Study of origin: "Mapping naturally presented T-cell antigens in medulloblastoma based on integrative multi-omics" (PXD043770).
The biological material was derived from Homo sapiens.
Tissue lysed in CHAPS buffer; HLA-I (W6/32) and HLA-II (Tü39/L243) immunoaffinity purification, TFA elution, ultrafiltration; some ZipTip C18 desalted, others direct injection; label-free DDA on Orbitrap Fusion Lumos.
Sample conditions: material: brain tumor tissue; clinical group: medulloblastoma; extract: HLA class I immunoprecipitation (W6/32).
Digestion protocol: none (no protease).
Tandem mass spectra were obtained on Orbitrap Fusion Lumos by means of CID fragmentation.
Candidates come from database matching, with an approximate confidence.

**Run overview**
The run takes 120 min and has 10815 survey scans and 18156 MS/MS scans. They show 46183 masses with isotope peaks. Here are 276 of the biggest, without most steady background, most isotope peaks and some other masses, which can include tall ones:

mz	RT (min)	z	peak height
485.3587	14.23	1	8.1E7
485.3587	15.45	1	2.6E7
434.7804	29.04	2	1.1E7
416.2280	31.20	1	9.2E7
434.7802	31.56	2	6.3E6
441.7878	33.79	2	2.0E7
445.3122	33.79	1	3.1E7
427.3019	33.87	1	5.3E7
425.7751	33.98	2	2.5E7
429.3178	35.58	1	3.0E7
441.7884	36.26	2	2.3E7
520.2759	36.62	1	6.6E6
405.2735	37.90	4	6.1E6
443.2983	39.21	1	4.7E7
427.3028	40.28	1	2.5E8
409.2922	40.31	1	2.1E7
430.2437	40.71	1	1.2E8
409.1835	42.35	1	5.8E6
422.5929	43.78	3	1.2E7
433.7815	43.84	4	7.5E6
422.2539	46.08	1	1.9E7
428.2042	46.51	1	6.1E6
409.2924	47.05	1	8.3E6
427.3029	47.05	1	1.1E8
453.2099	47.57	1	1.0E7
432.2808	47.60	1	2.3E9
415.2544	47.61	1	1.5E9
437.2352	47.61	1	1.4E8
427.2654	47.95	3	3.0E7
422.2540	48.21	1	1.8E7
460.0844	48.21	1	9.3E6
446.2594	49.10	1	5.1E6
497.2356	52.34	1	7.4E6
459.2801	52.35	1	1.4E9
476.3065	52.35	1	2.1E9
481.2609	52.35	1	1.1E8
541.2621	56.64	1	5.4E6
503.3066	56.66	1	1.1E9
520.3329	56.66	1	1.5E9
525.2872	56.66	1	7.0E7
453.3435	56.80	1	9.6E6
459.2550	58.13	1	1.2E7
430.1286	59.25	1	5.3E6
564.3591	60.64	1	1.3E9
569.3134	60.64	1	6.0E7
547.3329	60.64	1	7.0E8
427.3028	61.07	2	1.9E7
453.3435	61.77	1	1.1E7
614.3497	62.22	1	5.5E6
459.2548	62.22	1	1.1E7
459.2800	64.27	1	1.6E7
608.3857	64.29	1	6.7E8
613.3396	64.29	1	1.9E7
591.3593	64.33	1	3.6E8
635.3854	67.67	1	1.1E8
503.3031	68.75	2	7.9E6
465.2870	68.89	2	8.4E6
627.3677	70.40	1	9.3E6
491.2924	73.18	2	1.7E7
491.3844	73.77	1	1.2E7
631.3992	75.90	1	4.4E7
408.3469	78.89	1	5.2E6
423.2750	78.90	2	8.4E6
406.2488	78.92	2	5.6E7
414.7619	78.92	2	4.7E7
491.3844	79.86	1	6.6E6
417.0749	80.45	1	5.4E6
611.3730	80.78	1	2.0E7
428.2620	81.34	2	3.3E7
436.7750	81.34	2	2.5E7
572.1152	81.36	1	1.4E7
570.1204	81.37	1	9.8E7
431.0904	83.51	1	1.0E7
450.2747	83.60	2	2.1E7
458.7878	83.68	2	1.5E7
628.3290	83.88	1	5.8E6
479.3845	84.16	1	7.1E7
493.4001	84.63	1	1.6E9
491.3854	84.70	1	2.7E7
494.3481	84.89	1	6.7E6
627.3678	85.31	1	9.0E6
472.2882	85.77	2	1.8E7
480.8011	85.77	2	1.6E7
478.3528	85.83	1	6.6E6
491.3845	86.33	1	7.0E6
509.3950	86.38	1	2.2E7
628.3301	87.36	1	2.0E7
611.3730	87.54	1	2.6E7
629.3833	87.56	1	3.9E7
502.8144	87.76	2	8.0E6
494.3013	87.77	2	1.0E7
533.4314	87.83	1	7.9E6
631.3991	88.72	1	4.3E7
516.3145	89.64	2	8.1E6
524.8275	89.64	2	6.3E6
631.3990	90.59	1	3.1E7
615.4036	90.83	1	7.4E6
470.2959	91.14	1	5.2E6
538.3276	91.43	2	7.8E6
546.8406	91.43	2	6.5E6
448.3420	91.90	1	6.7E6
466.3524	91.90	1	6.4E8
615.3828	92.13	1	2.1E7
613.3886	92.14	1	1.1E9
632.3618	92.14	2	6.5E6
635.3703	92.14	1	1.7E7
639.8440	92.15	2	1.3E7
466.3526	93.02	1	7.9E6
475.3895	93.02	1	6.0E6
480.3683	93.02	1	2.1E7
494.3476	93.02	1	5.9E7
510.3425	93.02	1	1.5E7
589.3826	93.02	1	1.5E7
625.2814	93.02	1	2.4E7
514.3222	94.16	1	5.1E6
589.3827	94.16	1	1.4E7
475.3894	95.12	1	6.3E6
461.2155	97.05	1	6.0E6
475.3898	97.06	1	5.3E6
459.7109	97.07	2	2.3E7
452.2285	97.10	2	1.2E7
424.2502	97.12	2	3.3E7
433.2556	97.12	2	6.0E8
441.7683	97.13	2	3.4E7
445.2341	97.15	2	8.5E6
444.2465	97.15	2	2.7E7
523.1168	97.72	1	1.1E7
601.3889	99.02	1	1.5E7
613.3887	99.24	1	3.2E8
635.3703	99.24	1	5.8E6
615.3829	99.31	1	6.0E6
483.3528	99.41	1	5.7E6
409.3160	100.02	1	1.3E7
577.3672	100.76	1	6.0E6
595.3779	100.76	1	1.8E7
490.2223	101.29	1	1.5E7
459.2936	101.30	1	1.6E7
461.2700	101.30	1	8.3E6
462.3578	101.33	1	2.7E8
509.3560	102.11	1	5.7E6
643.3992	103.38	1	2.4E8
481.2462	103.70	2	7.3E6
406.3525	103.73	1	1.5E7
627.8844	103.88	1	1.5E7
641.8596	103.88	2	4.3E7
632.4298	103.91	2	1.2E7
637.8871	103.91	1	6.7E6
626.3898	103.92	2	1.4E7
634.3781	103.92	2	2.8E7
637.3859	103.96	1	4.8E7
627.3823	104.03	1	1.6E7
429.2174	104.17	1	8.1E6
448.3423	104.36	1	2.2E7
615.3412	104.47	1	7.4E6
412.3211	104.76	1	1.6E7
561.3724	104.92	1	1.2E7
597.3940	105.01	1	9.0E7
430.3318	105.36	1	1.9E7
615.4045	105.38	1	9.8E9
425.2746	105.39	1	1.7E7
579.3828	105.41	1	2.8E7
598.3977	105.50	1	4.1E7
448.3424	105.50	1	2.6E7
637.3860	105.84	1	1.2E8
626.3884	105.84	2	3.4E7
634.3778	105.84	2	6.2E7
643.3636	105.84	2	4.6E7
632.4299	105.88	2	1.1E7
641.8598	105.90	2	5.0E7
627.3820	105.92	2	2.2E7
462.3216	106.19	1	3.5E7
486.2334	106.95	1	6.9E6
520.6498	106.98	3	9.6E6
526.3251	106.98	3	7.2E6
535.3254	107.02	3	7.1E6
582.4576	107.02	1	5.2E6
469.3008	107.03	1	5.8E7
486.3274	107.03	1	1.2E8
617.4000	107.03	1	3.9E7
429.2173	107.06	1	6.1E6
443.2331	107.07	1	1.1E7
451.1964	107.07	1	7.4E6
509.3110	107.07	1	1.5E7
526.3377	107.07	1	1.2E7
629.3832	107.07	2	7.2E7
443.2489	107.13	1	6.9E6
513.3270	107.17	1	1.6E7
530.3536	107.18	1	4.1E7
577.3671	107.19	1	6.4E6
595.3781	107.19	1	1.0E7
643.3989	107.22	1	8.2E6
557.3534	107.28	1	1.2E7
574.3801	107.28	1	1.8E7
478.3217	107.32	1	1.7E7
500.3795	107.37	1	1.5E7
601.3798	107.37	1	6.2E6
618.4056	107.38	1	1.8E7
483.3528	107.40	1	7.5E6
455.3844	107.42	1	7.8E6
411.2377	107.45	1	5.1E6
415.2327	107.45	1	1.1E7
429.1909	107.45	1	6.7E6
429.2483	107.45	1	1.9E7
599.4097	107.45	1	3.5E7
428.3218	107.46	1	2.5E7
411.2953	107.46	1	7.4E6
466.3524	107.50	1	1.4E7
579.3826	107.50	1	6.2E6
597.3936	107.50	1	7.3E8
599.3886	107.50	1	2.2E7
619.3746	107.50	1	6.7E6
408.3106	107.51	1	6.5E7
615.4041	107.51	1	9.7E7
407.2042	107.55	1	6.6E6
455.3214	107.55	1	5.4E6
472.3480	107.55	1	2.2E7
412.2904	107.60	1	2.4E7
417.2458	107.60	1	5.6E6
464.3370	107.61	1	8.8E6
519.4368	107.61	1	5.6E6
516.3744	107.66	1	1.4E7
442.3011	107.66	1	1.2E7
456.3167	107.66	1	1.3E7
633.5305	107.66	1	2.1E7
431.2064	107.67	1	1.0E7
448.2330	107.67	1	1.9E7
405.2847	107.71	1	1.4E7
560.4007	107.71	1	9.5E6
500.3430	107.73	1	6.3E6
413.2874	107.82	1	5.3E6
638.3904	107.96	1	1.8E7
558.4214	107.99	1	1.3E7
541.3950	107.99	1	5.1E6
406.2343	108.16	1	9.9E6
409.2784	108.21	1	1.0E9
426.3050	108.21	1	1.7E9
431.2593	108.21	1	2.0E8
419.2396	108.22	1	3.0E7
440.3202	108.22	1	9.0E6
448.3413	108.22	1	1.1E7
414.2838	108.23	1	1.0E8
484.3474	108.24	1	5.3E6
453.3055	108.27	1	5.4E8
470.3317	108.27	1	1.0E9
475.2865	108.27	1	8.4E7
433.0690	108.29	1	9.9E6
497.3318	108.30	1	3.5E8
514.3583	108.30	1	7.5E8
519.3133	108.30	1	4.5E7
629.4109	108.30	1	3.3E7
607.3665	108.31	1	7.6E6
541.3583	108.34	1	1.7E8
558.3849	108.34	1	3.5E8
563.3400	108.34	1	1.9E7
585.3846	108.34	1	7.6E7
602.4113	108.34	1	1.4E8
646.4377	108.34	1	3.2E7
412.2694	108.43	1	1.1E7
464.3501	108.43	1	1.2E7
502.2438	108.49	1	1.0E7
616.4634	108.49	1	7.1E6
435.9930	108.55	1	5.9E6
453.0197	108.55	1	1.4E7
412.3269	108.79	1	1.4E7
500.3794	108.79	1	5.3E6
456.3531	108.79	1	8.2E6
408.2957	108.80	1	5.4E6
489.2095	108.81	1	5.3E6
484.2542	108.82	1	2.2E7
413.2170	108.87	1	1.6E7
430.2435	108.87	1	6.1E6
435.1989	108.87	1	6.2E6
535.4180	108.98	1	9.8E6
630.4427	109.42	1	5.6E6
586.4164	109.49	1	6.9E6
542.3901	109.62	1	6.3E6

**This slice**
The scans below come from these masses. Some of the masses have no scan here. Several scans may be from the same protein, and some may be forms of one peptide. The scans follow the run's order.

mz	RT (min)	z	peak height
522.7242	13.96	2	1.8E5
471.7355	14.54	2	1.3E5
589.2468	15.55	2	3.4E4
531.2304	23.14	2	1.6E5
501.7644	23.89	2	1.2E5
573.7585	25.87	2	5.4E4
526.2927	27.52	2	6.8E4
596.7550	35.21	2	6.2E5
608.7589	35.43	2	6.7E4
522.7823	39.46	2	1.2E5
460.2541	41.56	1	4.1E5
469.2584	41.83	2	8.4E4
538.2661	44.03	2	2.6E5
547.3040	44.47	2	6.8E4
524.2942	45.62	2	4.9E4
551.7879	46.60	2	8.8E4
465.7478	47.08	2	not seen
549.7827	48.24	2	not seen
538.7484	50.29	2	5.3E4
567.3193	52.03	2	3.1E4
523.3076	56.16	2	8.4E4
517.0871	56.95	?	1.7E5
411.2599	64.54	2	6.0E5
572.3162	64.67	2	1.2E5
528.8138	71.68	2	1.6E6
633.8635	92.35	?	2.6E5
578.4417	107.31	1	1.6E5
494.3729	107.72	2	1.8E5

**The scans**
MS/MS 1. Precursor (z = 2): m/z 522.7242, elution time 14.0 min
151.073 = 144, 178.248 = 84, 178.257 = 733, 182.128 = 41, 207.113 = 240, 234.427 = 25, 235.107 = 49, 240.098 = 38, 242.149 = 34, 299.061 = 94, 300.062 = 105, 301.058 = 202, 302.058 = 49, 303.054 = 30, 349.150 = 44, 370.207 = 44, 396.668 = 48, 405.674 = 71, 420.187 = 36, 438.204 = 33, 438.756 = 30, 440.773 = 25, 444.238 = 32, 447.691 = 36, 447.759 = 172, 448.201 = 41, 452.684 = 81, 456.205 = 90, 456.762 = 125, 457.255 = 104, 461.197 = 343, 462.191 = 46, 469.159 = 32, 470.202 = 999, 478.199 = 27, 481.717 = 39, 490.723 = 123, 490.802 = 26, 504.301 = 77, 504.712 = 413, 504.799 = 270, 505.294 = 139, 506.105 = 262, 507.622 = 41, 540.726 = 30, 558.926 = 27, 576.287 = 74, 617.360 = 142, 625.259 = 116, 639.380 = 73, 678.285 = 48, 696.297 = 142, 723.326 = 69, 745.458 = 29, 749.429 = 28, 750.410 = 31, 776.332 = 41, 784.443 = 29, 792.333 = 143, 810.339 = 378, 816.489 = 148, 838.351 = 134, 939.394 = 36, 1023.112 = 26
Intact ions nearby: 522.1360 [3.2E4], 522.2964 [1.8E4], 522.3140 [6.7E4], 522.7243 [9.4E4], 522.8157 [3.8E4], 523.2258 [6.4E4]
Ions assigned:
y4 469.159
y5 625.259
y6 696.297
y7 810.339
y7 2+ 405.674
b2 235.107
b3 349.150
b4 420.187
b5 576.287
b6 723.326
b7 838.351
b8 939.394
b8 2+ 470.202
y6-H2O 678.285
y7-H2O 792.333
y7-H2O 2+ 396.668
y8-H2O 2+ 478.199
b8-H2O 2+ 461.197
a2 207.113
prec-CH4SO 2+ 490.723
Candidates:
1. AYNARM[+15.9949]DTS, very strong, 99%
Protein: THO complex subunit 4 (ALYREF, Q86V81)

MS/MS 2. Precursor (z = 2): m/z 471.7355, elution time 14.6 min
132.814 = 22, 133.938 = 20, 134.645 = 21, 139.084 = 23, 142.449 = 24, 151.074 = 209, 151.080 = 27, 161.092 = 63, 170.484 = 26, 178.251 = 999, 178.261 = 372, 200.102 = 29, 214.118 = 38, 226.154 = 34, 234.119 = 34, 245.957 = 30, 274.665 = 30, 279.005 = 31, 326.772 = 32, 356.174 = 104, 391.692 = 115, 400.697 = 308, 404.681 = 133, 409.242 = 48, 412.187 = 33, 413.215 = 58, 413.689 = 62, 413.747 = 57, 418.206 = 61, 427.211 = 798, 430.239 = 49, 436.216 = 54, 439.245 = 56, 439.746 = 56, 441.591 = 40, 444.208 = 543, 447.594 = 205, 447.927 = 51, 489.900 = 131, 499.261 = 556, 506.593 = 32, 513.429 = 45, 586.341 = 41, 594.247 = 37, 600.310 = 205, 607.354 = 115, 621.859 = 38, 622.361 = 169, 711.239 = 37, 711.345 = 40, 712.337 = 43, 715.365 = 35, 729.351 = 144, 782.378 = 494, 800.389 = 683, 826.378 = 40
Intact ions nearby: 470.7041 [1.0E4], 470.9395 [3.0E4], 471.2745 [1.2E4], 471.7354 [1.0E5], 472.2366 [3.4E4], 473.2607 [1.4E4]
Ions assigned:
y2 161.092
y5 444.208
y6 600.310
y7 729.351
y8 800.389
y8 2+ 400.697
y9 2+ 436.216
b3 214.118
b5 499.261
b8 782.378
b8 2+ 391.692
b9 2+ 427.211
y7-H2O 711.345
y7-H2O 2+ 356.174
b9-H2O 2+ 418.206
Candidates:
1. AAAERPGEAA, very strong, 99%
Protein: Myristoylated alanine-rich C-kinase substrate (MARCKS, P29966)

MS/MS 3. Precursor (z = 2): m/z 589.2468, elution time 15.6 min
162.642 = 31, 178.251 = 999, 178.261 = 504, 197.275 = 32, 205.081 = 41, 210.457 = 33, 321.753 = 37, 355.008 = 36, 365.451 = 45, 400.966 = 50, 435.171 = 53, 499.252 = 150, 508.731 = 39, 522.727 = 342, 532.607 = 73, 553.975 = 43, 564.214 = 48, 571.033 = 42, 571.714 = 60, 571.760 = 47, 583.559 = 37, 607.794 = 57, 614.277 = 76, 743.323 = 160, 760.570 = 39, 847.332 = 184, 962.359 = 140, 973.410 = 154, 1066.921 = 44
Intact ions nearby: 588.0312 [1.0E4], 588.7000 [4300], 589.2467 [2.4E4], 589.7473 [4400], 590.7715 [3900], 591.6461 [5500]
Ions assigned:
y2 205.081
y4 435.171
y5 564.214
y8 847.332
y9 962.359
b5 499.252
b6 614.277
b7 743.323
b9 973.410
b10 2+ 522.727
Candidates:
1. SKDPADETEAD, very strong, 99%
Protein: Stathmin (STMN1, P16949)

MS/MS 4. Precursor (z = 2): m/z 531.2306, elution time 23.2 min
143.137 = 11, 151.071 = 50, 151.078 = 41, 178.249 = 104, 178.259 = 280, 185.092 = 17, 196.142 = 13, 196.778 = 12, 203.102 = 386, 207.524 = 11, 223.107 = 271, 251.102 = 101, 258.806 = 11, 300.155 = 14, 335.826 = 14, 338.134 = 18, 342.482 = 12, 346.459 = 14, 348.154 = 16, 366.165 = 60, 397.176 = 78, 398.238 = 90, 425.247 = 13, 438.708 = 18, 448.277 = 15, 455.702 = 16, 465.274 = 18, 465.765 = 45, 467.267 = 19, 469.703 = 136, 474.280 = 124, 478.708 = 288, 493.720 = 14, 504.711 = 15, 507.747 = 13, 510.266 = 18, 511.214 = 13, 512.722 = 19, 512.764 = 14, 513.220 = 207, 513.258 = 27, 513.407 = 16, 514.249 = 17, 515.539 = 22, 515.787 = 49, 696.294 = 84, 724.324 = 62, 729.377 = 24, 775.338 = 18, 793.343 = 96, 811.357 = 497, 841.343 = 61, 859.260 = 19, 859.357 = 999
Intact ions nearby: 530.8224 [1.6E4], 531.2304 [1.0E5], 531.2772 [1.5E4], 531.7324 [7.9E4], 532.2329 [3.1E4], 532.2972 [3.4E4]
Ions assigned:
y2 203.102
y3 366.165
y6 724.324
y7 811.357
b2 251.102
b3 338.134
b6 696.294
b7 859.357
b8 2+ 478.708
y2-H2O 185.092
y3-H2O 348.154
y7-H2O 793.343
y7-H2O 2+ 397.176
b7-H2O 841.343
b8-H2O 2+ 469.703
a2 223.107
Candidates:
1. SYSSRDYPS, very strong, 99%
Protein: RNA-binding motif protein, X chromosome (RBMX, P38159) (or a close relative)

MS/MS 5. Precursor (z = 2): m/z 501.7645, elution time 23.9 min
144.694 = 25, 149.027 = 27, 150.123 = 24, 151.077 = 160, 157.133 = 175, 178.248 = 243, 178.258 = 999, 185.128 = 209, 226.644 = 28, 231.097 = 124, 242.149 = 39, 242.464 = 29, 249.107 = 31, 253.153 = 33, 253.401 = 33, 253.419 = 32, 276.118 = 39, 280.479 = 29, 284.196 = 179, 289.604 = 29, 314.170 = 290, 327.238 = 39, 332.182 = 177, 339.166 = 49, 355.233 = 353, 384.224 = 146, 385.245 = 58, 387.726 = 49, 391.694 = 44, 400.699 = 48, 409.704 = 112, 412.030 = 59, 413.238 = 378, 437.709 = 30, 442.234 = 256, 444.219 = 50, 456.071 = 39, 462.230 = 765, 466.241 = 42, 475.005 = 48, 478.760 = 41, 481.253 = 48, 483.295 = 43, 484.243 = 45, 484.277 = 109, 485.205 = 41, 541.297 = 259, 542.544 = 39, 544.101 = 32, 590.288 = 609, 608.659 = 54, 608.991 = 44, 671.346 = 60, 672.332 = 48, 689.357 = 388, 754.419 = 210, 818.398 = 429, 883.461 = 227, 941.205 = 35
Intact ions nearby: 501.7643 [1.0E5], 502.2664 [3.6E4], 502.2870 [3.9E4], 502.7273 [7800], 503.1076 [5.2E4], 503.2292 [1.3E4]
Ions assigned:
y2 249.107
y4 462.230
y5 590.288
y6 689.357
y7 818.398
y7 2+ 409.704
y8 2+ 466.241
b2 185.128
b3 314.170
b4 413.238
b5 541.297
b7 754.419
b8 883.461
b8 2+ 442.234
y2-H2O 231.097
y4-H2O 444.219
y6-H2O 671.346
y6-NH3 672.332
y7-H2O 2+ 400.699
a2 157.133
a4 385.245
Candidates:
1. ALEVQGRET, very strong, 99%
Protein: ATP synthase F(1) complex subunit beta, mitochondrial (ATP5F1B, P06576)

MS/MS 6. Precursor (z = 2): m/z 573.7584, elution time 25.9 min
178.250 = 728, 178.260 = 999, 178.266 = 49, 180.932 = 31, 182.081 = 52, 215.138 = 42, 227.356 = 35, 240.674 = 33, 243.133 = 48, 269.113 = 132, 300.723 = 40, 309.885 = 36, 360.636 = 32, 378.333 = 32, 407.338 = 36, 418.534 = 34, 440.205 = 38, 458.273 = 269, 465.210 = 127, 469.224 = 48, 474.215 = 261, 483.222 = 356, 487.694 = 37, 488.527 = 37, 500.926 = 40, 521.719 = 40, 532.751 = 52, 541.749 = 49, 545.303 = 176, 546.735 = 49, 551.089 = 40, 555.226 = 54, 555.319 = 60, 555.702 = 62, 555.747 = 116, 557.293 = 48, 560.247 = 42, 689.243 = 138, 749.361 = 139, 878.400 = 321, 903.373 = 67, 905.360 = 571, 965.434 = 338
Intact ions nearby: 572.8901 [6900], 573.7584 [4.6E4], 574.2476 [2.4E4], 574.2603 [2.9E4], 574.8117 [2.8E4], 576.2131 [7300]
Ions assigned:
y1 182.081
y2 269.113
y6 689.243
y8 903.373
b4 458.273
b5 545.303
b7 749.361
b8 878.400
b9 965.434
b9 2+ 483.222
b9-H2O 2+ 474.215
Candidates:
1. SRTLSGM[+15.9949]ESY, very strong, 99%
Protein: T-complex protein 1 subunit delta (CCT4, P50991)

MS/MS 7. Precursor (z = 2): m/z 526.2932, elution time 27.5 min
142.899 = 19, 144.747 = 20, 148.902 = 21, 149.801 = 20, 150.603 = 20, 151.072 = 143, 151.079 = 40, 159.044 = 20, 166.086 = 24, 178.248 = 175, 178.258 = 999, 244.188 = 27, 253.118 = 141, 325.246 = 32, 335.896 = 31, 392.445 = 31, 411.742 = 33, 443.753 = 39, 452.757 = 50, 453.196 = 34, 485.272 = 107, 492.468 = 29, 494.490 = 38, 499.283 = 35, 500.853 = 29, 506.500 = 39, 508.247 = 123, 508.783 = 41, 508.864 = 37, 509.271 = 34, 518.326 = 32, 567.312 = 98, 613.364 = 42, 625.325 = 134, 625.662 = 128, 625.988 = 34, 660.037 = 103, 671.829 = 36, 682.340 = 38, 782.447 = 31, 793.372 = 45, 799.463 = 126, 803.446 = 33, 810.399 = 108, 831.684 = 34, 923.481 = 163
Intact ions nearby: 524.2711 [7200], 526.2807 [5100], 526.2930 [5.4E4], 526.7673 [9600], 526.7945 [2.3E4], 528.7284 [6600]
Ions assigned:
y1 166.086
y2 253.118
y5 567.312
y6 682.340
y7 810.399
y8 923.481
b4 485.272
b5 613.364
b7 799.463
b8 2+ 443.753
y7-NH3 793.372
b7-NH3 782.447
Candidates:
1. KIQDKSVSF, very strong, 99%
Protein: Elongator complex protein 6 (ELP6, Q0PNE2)

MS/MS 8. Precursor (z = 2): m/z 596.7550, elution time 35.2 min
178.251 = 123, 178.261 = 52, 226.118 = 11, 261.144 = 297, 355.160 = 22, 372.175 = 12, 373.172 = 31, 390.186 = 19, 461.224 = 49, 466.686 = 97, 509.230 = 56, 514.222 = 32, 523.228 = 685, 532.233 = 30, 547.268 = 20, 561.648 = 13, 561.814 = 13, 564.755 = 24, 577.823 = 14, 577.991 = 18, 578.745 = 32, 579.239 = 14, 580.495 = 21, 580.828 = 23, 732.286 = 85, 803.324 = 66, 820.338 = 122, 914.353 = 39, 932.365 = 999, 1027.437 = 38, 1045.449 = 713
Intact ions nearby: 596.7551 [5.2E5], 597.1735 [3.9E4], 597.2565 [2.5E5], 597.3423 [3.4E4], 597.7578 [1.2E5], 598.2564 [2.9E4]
Ions assigned:
y2 261.144
y3 390.186
y4 461.224
y7 820.338
y9 2+ 532.233
b3 373.172
b6 732.286
b7 803.324
b8 932.365
b8 2+ 466.686
b9 1045.449
b9 2+ 523.228
y3-H2O 372.175
b3-H2O 355.160
b8-H2O 914.353
b9-H2O 1027.437
b9-H2O 2+ 514.222
prec-CH4SO 2+ 564.755
Candidates:
1. [+42.0106]-SDKPDM[+15.9949]AEIE, very strong, 99%
Protein: Thymosin beta-4 (TMSB4X, P62328)

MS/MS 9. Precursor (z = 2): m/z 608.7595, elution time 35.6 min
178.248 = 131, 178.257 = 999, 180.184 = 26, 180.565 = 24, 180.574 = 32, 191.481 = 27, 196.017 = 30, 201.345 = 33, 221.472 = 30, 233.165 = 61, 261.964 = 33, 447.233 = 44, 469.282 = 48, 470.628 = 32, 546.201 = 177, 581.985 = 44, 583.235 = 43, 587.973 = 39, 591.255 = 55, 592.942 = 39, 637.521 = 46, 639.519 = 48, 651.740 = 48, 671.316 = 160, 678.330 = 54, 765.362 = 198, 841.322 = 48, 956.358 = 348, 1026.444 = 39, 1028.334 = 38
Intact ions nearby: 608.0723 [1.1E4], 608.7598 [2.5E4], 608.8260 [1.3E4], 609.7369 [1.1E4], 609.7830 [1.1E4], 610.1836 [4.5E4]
Ions assigned:
y5 546.201
y8 841.322
y9 956.358
b6 671.316
b9 1026.444
a2 233.165
Candidates:
1. LFDSAHPEEGD, strong, 90%
Protein: Scaffold attachment factor B1 (SAFB, Q15424) (or a close relative)

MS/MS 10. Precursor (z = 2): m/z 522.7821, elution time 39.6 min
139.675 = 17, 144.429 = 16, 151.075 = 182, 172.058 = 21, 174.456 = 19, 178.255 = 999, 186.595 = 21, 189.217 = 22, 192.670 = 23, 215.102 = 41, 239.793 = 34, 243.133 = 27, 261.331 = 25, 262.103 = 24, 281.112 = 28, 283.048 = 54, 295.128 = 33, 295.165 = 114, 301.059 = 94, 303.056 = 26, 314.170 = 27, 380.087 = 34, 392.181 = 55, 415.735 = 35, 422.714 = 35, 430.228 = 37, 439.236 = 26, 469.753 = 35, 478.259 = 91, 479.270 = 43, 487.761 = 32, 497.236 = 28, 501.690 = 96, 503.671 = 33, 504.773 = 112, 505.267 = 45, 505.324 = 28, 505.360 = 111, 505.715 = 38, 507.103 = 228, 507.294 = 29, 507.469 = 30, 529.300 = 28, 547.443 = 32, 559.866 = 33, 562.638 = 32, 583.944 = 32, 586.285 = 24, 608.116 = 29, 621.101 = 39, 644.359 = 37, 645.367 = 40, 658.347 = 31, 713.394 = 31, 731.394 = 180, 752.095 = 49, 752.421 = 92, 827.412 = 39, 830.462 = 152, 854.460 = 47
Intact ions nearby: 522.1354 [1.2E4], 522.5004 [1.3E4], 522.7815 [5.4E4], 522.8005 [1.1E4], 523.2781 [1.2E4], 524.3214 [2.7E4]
Ions assigned:
y6 644.359
y7 731.394
y8 830.462
y8 2+ 415.735
b2 215.102
b3 314.170
b5 529.300
b8 854.460
b9 2+ 478.259
Candidates:
1. VDVSKPDLTA, very strong, 99%
Protein: Vimentin (VIM, P08670)

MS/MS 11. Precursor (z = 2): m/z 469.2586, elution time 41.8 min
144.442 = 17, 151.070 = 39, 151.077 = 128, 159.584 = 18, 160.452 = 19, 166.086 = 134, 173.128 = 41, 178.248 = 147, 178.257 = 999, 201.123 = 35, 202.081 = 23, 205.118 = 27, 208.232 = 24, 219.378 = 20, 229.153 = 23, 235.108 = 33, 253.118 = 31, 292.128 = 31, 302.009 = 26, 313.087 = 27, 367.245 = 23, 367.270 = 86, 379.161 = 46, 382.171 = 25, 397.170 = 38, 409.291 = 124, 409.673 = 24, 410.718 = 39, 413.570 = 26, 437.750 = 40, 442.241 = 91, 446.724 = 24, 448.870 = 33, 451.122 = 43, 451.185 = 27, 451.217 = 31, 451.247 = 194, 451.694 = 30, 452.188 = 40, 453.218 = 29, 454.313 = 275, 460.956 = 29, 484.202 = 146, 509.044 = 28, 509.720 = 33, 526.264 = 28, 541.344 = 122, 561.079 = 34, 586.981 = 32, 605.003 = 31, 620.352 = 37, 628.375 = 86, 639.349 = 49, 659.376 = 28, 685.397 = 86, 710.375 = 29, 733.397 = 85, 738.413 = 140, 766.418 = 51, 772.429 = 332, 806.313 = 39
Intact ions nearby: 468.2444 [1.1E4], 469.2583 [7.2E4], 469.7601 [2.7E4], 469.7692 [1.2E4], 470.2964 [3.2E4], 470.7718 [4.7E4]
Ions assigned:
y1 166.086
y2 253.118
y4 397.170
y5 484.202
y7 710.375
b4 454.313
b5 541.344
b6 628.375
b7 685.397
b8 772.429
y2-H2O 235.108
y3-H2O 292.128
y4-H2O 379.161
Candidates:
1. ARLLSSGSF, very strong, 99%
Protein: C-Maf-inducing protein (CMIP, Q8IY22)

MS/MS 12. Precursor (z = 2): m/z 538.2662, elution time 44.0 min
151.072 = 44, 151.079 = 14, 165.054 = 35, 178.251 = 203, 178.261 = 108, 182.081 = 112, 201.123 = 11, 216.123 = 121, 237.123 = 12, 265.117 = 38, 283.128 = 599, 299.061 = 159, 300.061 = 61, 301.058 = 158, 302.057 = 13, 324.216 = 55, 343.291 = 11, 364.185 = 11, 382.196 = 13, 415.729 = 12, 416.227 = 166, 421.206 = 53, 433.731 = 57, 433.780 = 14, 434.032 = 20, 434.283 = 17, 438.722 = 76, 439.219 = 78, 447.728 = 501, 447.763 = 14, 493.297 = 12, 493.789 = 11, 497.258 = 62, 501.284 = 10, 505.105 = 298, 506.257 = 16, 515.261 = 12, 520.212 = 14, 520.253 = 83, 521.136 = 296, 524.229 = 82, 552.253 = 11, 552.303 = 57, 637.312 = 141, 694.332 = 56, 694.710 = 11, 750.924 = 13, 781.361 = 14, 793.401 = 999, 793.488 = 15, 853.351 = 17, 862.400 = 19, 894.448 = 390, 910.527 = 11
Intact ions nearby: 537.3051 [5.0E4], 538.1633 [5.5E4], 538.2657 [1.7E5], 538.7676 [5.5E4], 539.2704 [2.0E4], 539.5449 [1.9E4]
Ions assigned:
y1 182.081
y2 283.128
y3 382.196
y4 439.219
y5 552.303
y7 862.400
b4 524.229
b5 637.312
b6 694.332
b7 793.401
b8 894.448
b8 2+ 447.728
y2-H2O 265.117
y3-H2O 364.185
y4-H2O 421.206
b8-H2O 2+ 438.722
int. VT 201.123
Candidates:
1. GRYM[+15.9949]IGVTY, very strong, 99%
Protein: Filamin-B (FLNB, O75369)

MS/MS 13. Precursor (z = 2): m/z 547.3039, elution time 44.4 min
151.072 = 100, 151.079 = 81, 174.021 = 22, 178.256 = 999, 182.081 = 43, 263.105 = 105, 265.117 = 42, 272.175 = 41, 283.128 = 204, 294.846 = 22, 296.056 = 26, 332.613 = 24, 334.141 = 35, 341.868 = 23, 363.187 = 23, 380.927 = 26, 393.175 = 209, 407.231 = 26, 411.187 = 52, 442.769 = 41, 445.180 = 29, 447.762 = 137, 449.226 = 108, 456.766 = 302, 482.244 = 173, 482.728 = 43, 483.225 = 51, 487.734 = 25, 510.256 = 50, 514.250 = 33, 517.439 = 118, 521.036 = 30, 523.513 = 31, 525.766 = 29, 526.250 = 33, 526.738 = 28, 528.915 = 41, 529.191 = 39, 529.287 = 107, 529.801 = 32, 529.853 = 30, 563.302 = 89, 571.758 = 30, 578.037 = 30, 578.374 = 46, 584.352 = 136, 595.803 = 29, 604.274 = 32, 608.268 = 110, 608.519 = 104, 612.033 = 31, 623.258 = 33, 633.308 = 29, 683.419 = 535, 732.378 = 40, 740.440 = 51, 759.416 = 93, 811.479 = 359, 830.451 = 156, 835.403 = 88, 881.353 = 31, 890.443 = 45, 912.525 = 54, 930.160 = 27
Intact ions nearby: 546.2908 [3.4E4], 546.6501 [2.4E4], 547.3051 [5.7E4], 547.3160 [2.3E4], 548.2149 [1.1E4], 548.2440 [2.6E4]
Ions assigned:
y1 182.081
y2 283.128
y4 411.187
y5 510.256
b6 584.352
b7 683.419
b8 740.440
b9 811.479
b10 912.525
b10 2+ 456.766
y2-H2O 265.117
y4-H2O 393.175
b10-H2O 2+ 447.762
Candidates:
1. GGSRLLVGATY, very strong, 99%
Protein: Plexin-D1 (PLXND1, Q9Y4D7)

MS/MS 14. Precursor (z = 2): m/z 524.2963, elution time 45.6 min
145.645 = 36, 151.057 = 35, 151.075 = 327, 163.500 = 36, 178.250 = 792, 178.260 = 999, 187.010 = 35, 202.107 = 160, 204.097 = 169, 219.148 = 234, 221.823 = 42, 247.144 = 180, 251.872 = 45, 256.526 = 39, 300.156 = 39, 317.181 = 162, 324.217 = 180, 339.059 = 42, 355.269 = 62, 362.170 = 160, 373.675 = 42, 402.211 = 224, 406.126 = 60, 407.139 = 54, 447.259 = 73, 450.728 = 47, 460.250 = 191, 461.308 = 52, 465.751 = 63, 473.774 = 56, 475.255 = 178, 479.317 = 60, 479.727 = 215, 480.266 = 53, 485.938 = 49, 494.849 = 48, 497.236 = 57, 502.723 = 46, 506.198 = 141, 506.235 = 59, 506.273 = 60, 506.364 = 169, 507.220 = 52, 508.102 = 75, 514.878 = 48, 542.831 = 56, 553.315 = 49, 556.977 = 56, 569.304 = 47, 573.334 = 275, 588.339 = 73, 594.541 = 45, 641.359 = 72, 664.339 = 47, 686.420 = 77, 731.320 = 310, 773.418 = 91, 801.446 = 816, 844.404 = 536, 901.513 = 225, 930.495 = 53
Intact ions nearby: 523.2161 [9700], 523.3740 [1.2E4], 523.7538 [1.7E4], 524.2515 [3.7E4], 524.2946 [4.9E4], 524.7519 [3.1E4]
Ions assigned:
y4 460.250
y5 573.334
y6 686.420
y7 801.446
b2 247.144
b3 362.170
b4 475.255
b5 588.339
b7 773.418
b8 901.513
a2 219.148
a4 447.259
Candidates:
1. FVDIINAKQ, very strong, 99%
Protein: Triosephosphate isomerase (TPI1, P60174)

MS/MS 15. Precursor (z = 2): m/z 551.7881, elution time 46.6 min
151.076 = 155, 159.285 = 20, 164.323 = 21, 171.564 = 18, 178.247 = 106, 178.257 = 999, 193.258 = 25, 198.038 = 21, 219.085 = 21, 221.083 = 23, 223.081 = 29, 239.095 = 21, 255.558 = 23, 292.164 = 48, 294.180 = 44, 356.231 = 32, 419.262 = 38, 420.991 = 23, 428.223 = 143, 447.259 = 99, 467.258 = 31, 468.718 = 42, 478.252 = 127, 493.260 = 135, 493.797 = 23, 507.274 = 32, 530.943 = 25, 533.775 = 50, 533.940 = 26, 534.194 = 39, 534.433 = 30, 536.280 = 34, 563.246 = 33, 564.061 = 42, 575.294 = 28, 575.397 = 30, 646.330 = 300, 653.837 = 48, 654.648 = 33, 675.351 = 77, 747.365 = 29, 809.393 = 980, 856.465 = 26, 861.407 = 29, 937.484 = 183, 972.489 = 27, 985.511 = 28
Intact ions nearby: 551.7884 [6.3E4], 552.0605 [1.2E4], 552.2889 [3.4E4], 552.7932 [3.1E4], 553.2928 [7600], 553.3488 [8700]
Ions assigned:
y2 294.180
y5 675.351
b4 428.223
b5 575.294
b6 646.330
b7 809.393
b8 937.484
Candidates:
1. GRVDFAYKF, very strong, 99%
Protein: Polyhomeotic-like protein 2 (PHC2, Q8IXK0)

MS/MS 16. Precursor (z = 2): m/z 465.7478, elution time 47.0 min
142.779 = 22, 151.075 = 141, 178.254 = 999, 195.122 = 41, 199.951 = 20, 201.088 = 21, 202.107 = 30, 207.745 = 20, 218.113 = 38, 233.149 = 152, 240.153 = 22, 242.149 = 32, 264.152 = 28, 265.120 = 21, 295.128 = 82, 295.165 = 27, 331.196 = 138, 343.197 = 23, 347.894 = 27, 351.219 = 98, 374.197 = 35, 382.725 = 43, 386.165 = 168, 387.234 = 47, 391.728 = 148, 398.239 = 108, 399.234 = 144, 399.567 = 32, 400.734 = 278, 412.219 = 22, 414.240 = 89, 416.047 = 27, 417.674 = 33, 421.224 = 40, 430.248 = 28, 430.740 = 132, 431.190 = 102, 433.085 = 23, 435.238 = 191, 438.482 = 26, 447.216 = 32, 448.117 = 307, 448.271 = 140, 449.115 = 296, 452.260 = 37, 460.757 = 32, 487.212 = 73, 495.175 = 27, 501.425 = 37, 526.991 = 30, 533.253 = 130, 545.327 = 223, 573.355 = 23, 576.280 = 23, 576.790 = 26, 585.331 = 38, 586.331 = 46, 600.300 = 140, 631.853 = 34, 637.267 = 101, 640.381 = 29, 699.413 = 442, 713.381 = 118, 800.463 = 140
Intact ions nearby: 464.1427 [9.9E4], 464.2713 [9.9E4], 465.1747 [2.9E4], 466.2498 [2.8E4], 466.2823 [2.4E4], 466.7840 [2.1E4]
Ions assigned:
y2 218.113
y3 331.196
y5 545.327
b4 386.165
b5 487.212
b6 600.300
b7 713.381
y2-NH3 201.088
Candidates:
1. GQAETLLQA, strong, 90%
Protein: Tyrosine-protein phosphatase non-receptor type 6 (PTPN6, P29350)

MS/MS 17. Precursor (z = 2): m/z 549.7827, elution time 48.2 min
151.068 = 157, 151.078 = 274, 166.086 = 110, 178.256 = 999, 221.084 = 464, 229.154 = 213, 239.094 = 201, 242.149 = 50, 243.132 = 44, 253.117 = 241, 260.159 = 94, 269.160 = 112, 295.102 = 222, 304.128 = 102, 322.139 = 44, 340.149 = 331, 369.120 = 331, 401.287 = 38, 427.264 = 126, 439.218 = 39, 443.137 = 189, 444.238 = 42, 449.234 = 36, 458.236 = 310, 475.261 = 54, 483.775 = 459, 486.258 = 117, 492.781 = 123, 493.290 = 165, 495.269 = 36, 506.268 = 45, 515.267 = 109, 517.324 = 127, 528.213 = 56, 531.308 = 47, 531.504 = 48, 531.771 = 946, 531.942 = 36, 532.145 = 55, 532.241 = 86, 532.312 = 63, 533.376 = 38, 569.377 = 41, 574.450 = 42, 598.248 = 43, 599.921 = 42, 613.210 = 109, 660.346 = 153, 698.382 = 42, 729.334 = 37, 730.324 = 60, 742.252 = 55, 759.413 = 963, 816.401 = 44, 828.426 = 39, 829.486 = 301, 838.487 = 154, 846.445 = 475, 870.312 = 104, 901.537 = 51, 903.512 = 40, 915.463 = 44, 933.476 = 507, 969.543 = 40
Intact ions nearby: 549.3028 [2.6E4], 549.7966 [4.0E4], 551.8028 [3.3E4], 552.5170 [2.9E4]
Ions assigned:
y1 166.086
y2 253.117
y3 340.149
y4 439.218
b4 531.308
b5 660.346
b6 759.413
b7 846.445
b8 933.476
y3-H2O 322.139
b8-H2O 915.463
b8-H2O 2+ 458.236
Candidates:
1. RVFQEVSSF, very strong, 99%
Protein: Synaptojanin-2 (SYNJ2, O15056)

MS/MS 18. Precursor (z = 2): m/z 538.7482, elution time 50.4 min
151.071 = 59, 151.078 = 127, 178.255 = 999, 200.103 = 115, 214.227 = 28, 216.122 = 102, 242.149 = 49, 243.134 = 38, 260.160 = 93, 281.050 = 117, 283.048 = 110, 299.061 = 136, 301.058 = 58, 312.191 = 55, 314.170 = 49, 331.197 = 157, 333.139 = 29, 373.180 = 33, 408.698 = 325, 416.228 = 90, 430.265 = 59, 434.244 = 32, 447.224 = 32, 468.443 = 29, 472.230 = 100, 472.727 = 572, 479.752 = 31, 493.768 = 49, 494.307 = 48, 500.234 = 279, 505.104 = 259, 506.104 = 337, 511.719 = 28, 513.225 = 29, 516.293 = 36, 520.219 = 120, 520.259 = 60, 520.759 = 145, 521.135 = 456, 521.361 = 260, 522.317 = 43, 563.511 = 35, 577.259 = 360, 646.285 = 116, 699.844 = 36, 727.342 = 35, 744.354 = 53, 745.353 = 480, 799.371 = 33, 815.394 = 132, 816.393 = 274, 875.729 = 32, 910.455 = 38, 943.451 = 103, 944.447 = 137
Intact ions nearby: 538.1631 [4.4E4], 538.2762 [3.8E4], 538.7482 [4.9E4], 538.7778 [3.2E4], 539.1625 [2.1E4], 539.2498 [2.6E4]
Ions assigned:
y3 333.139
y5 577.259
b2 243.134
b4 500.234
b6 744.354
b7 815.394
b8 943.451
Candidates:
1. ELEQPFAQD, strong, 90%
Protein: Scaffold attachment factor B1 (SAFB, Q15424) (or a close relative)

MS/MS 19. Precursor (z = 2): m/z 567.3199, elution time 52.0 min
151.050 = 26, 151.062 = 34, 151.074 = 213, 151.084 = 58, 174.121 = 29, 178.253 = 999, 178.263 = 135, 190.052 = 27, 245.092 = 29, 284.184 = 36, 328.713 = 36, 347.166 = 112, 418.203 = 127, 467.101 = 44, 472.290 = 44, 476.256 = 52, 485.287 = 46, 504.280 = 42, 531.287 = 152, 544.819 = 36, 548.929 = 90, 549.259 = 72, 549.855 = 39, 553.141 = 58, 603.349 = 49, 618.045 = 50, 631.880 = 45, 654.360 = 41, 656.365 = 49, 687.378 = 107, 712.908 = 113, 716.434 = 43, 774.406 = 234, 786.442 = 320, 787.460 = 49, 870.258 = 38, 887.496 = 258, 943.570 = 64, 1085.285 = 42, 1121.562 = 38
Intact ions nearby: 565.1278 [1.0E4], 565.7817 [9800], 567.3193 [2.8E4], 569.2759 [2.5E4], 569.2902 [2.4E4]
Ions assigned:
y3 347.166
y4 418.203
y5 531.287
y7 687.378
y8 774.406
y9 887.496
b5 504.280
b6 603.349
b7 716.434
b9 943.570
b9 2+ 472.290
Candidates:
1. VFISGVIARGD, very strong, 99%
Protein: Death-associated protein 1 (DAP, P51397)

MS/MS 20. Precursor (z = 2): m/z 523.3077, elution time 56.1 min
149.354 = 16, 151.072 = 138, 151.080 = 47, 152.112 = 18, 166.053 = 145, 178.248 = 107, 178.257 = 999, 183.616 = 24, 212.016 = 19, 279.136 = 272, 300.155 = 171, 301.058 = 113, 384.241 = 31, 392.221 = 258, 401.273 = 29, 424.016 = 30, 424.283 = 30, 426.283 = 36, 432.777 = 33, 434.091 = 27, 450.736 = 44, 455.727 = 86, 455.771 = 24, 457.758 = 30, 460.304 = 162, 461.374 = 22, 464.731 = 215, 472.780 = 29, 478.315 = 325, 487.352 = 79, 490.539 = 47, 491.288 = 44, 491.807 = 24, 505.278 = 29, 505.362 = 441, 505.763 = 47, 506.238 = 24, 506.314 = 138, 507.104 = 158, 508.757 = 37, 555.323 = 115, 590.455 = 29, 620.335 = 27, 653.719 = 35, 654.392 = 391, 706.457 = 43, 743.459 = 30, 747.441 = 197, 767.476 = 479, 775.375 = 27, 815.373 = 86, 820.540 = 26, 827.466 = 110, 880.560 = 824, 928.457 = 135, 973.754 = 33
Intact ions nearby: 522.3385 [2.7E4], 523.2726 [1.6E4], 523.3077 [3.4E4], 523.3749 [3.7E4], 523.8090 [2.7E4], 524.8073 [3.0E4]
Ions assigned:
y1 166.053
y2 279.136
y3 392.221
y4 491.288
y5 620.335
b4 426.283
b5 555.323
b6 654.392
b7 767.476
b7 2+ 384.241
b8 880.560
Candidates:
1. GRIVEVLLM[+15.9949], very strong, 99%
Protein: RNA-binding motif protein, X chromosome (RBMX, P38159) (or a close relative)

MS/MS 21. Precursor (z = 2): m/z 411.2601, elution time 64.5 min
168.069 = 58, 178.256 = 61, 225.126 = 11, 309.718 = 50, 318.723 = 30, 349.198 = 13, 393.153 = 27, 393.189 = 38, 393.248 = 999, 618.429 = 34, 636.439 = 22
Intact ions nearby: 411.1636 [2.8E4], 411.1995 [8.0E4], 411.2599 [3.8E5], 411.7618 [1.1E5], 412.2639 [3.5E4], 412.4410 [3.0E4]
Ions assigned: no assignments
Candidates: no confident match

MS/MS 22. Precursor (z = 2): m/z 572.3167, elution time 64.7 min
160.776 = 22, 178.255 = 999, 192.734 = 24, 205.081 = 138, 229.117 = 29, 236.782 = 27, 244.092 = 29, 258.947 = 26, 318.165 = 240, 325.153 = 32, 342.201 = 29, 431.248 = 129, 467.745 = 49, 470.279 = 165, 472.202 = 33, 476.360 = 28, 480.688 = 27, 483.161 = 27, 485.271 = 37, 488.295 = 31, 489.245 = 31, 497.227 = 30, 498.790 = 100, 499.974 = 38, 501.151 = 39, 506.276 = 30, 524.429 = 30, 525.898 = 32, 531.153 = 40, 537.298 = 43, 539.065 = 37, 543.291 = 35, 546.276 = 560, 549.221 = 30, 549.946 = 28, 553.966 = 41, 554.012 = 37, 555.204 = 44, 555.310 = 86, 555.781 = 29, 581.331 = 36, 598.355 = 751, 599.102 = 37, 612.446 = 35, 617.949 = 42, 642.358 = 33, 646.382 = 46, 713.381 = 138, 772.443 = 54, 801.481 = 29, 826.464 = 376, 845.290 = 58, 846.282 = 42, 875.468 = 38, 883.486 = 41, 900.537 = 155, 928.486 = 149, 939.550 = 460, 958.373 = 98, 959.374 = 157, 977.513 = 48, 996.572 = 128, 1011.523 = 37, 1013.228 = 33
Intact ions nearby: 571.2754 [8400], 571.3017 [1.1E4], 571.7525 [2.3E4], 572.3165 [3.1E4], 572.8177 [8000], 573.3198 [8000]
Ions assigned:
y2 205.081
y3 318.165
y4 431.248
y5 546.276
y7 772.443
y8 900.537
b2 244.092
b4 485.271
b5 598.355
b6 713.381
b7 826.464
b8 939.550
b8 2+ 470.279
b9 996.572
b9 2+ 498.790
b5-NH3 581.331
int. LD 229.117
int. ILD 342.201
Candidates:
1. NEKILDILGE, very strong, 99%
Protein: Scaffold attachment factor B1 (SAFB, Q15424) (or a close relative)

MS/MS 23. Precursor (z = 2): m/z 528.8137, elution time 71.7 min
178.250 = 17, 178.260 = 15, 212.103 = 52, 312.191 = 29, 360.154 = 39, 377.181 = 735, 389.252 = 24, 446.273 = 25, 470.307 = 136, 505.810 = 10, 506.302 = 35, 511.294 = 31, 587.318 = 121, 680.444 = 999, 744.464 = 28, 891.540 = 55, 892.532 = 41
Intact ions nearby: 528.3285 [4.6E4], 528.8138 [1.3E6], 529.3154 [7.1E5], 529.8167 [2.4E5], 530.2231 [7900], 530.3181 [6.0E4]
Ions assigned:
y3 377.181
y5 587.318
b4 470.307
b6 680.444
b7 2+ 389.252
b8 891.540
b8 2+ 446.273
y3-NH3 360.154
int. PN 212.103
Candidates:
1. RISLPLPNF, very strong, 99%
Protein: Vimentin (VIM, P08670)

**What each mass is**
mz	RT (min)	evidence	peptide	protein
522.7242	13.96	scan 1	AYNARM[+15.9949]DTS	ALYREF
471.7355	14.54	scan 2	AAAERPGEAA	MARCKS
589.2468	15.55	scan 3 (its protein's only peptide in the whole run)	SKDPADETEAD	STMN1 (rests on one peptide)
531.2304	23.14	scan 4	SYSSRDYPS	RBMX (or a close relative)
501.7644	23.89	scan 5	ALEVQGRET	ATP5F1B
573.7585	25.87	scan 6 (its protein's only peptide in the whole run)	SRTLSGM[+15.9949]ESY	CCT4 (rests on one peptide)
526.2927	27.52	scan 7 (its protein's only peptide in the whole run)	KIQDKSVSF	ELP6 (rests on one peptide)
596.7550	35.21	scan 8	[+42.0106]-SDKPDM[+15.9949]AEIE	TMSB4X
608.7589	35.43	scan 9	LFDSAHPEEGD	SAFB (or a close relative)
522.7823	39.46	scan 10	VDVSKPDLTA	VIM
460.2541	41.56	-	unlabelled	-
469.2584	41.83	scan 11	ARLLSSGSF	CMIP
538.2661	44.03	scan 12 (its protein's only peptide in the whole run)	GRYM[+15.9949]IGVTY	FLNB (rests on one peptide)
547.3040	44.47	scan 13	GGSRLLVGATY	PLXND1
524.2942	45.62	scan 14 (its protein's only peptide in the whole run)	FVDIINAKQ	TPI1 (rests on one peptide)
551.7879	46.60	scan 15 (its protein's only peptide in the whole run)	GRVDFAYKF	PHC2 (rests on one peptide)
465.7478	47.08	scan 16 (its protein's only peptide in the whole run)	GQAETLLQA	PTPN6 (rests on one peptide)
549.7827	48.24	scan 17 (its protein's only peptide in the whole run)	RVFQEVSSF	SYNJ2 (rests on one peptide)
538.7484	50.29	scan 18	ELEQPFAQD	SAFB (or a close relative)
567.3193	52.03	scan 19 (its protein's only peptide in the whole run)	VFISGVIARGD	DAP (rests on one peptide)
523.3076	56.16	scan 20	GRIVEVLLM[+15.9949]	RBMX (or a close relative)
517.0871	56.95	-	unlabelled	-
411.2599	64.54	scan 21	unlabelled	-
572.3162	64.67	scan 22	NEKILDILGE	SAFB (or a close relative)
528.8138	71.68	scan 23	RISLPLPNF	VIM
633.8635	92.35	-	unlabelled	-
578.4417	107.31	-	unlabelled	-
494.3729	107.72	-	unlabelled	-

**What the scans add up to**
- Scans 4 and 20: 2 peptides of RNA-binding motif protein, X chromosome (RBMX, P38159). These scans cover residues 32-40 and 219-227 of its 391 residues. Each could also come from a close relative.
- Scans 9, 18 and 22: 3 peptides of Scaffold attachment factor B1 (SAFB, Q15424). These scans cover residues 214-223, 236-244 and 260-270 of its 915 residues. Each could also come from a close relative.
- Scans 10 and 23: 2 peptides of Vimentin (VIM, P08670). These scans cover residues 258-267 and 410-418 of its 466 residues.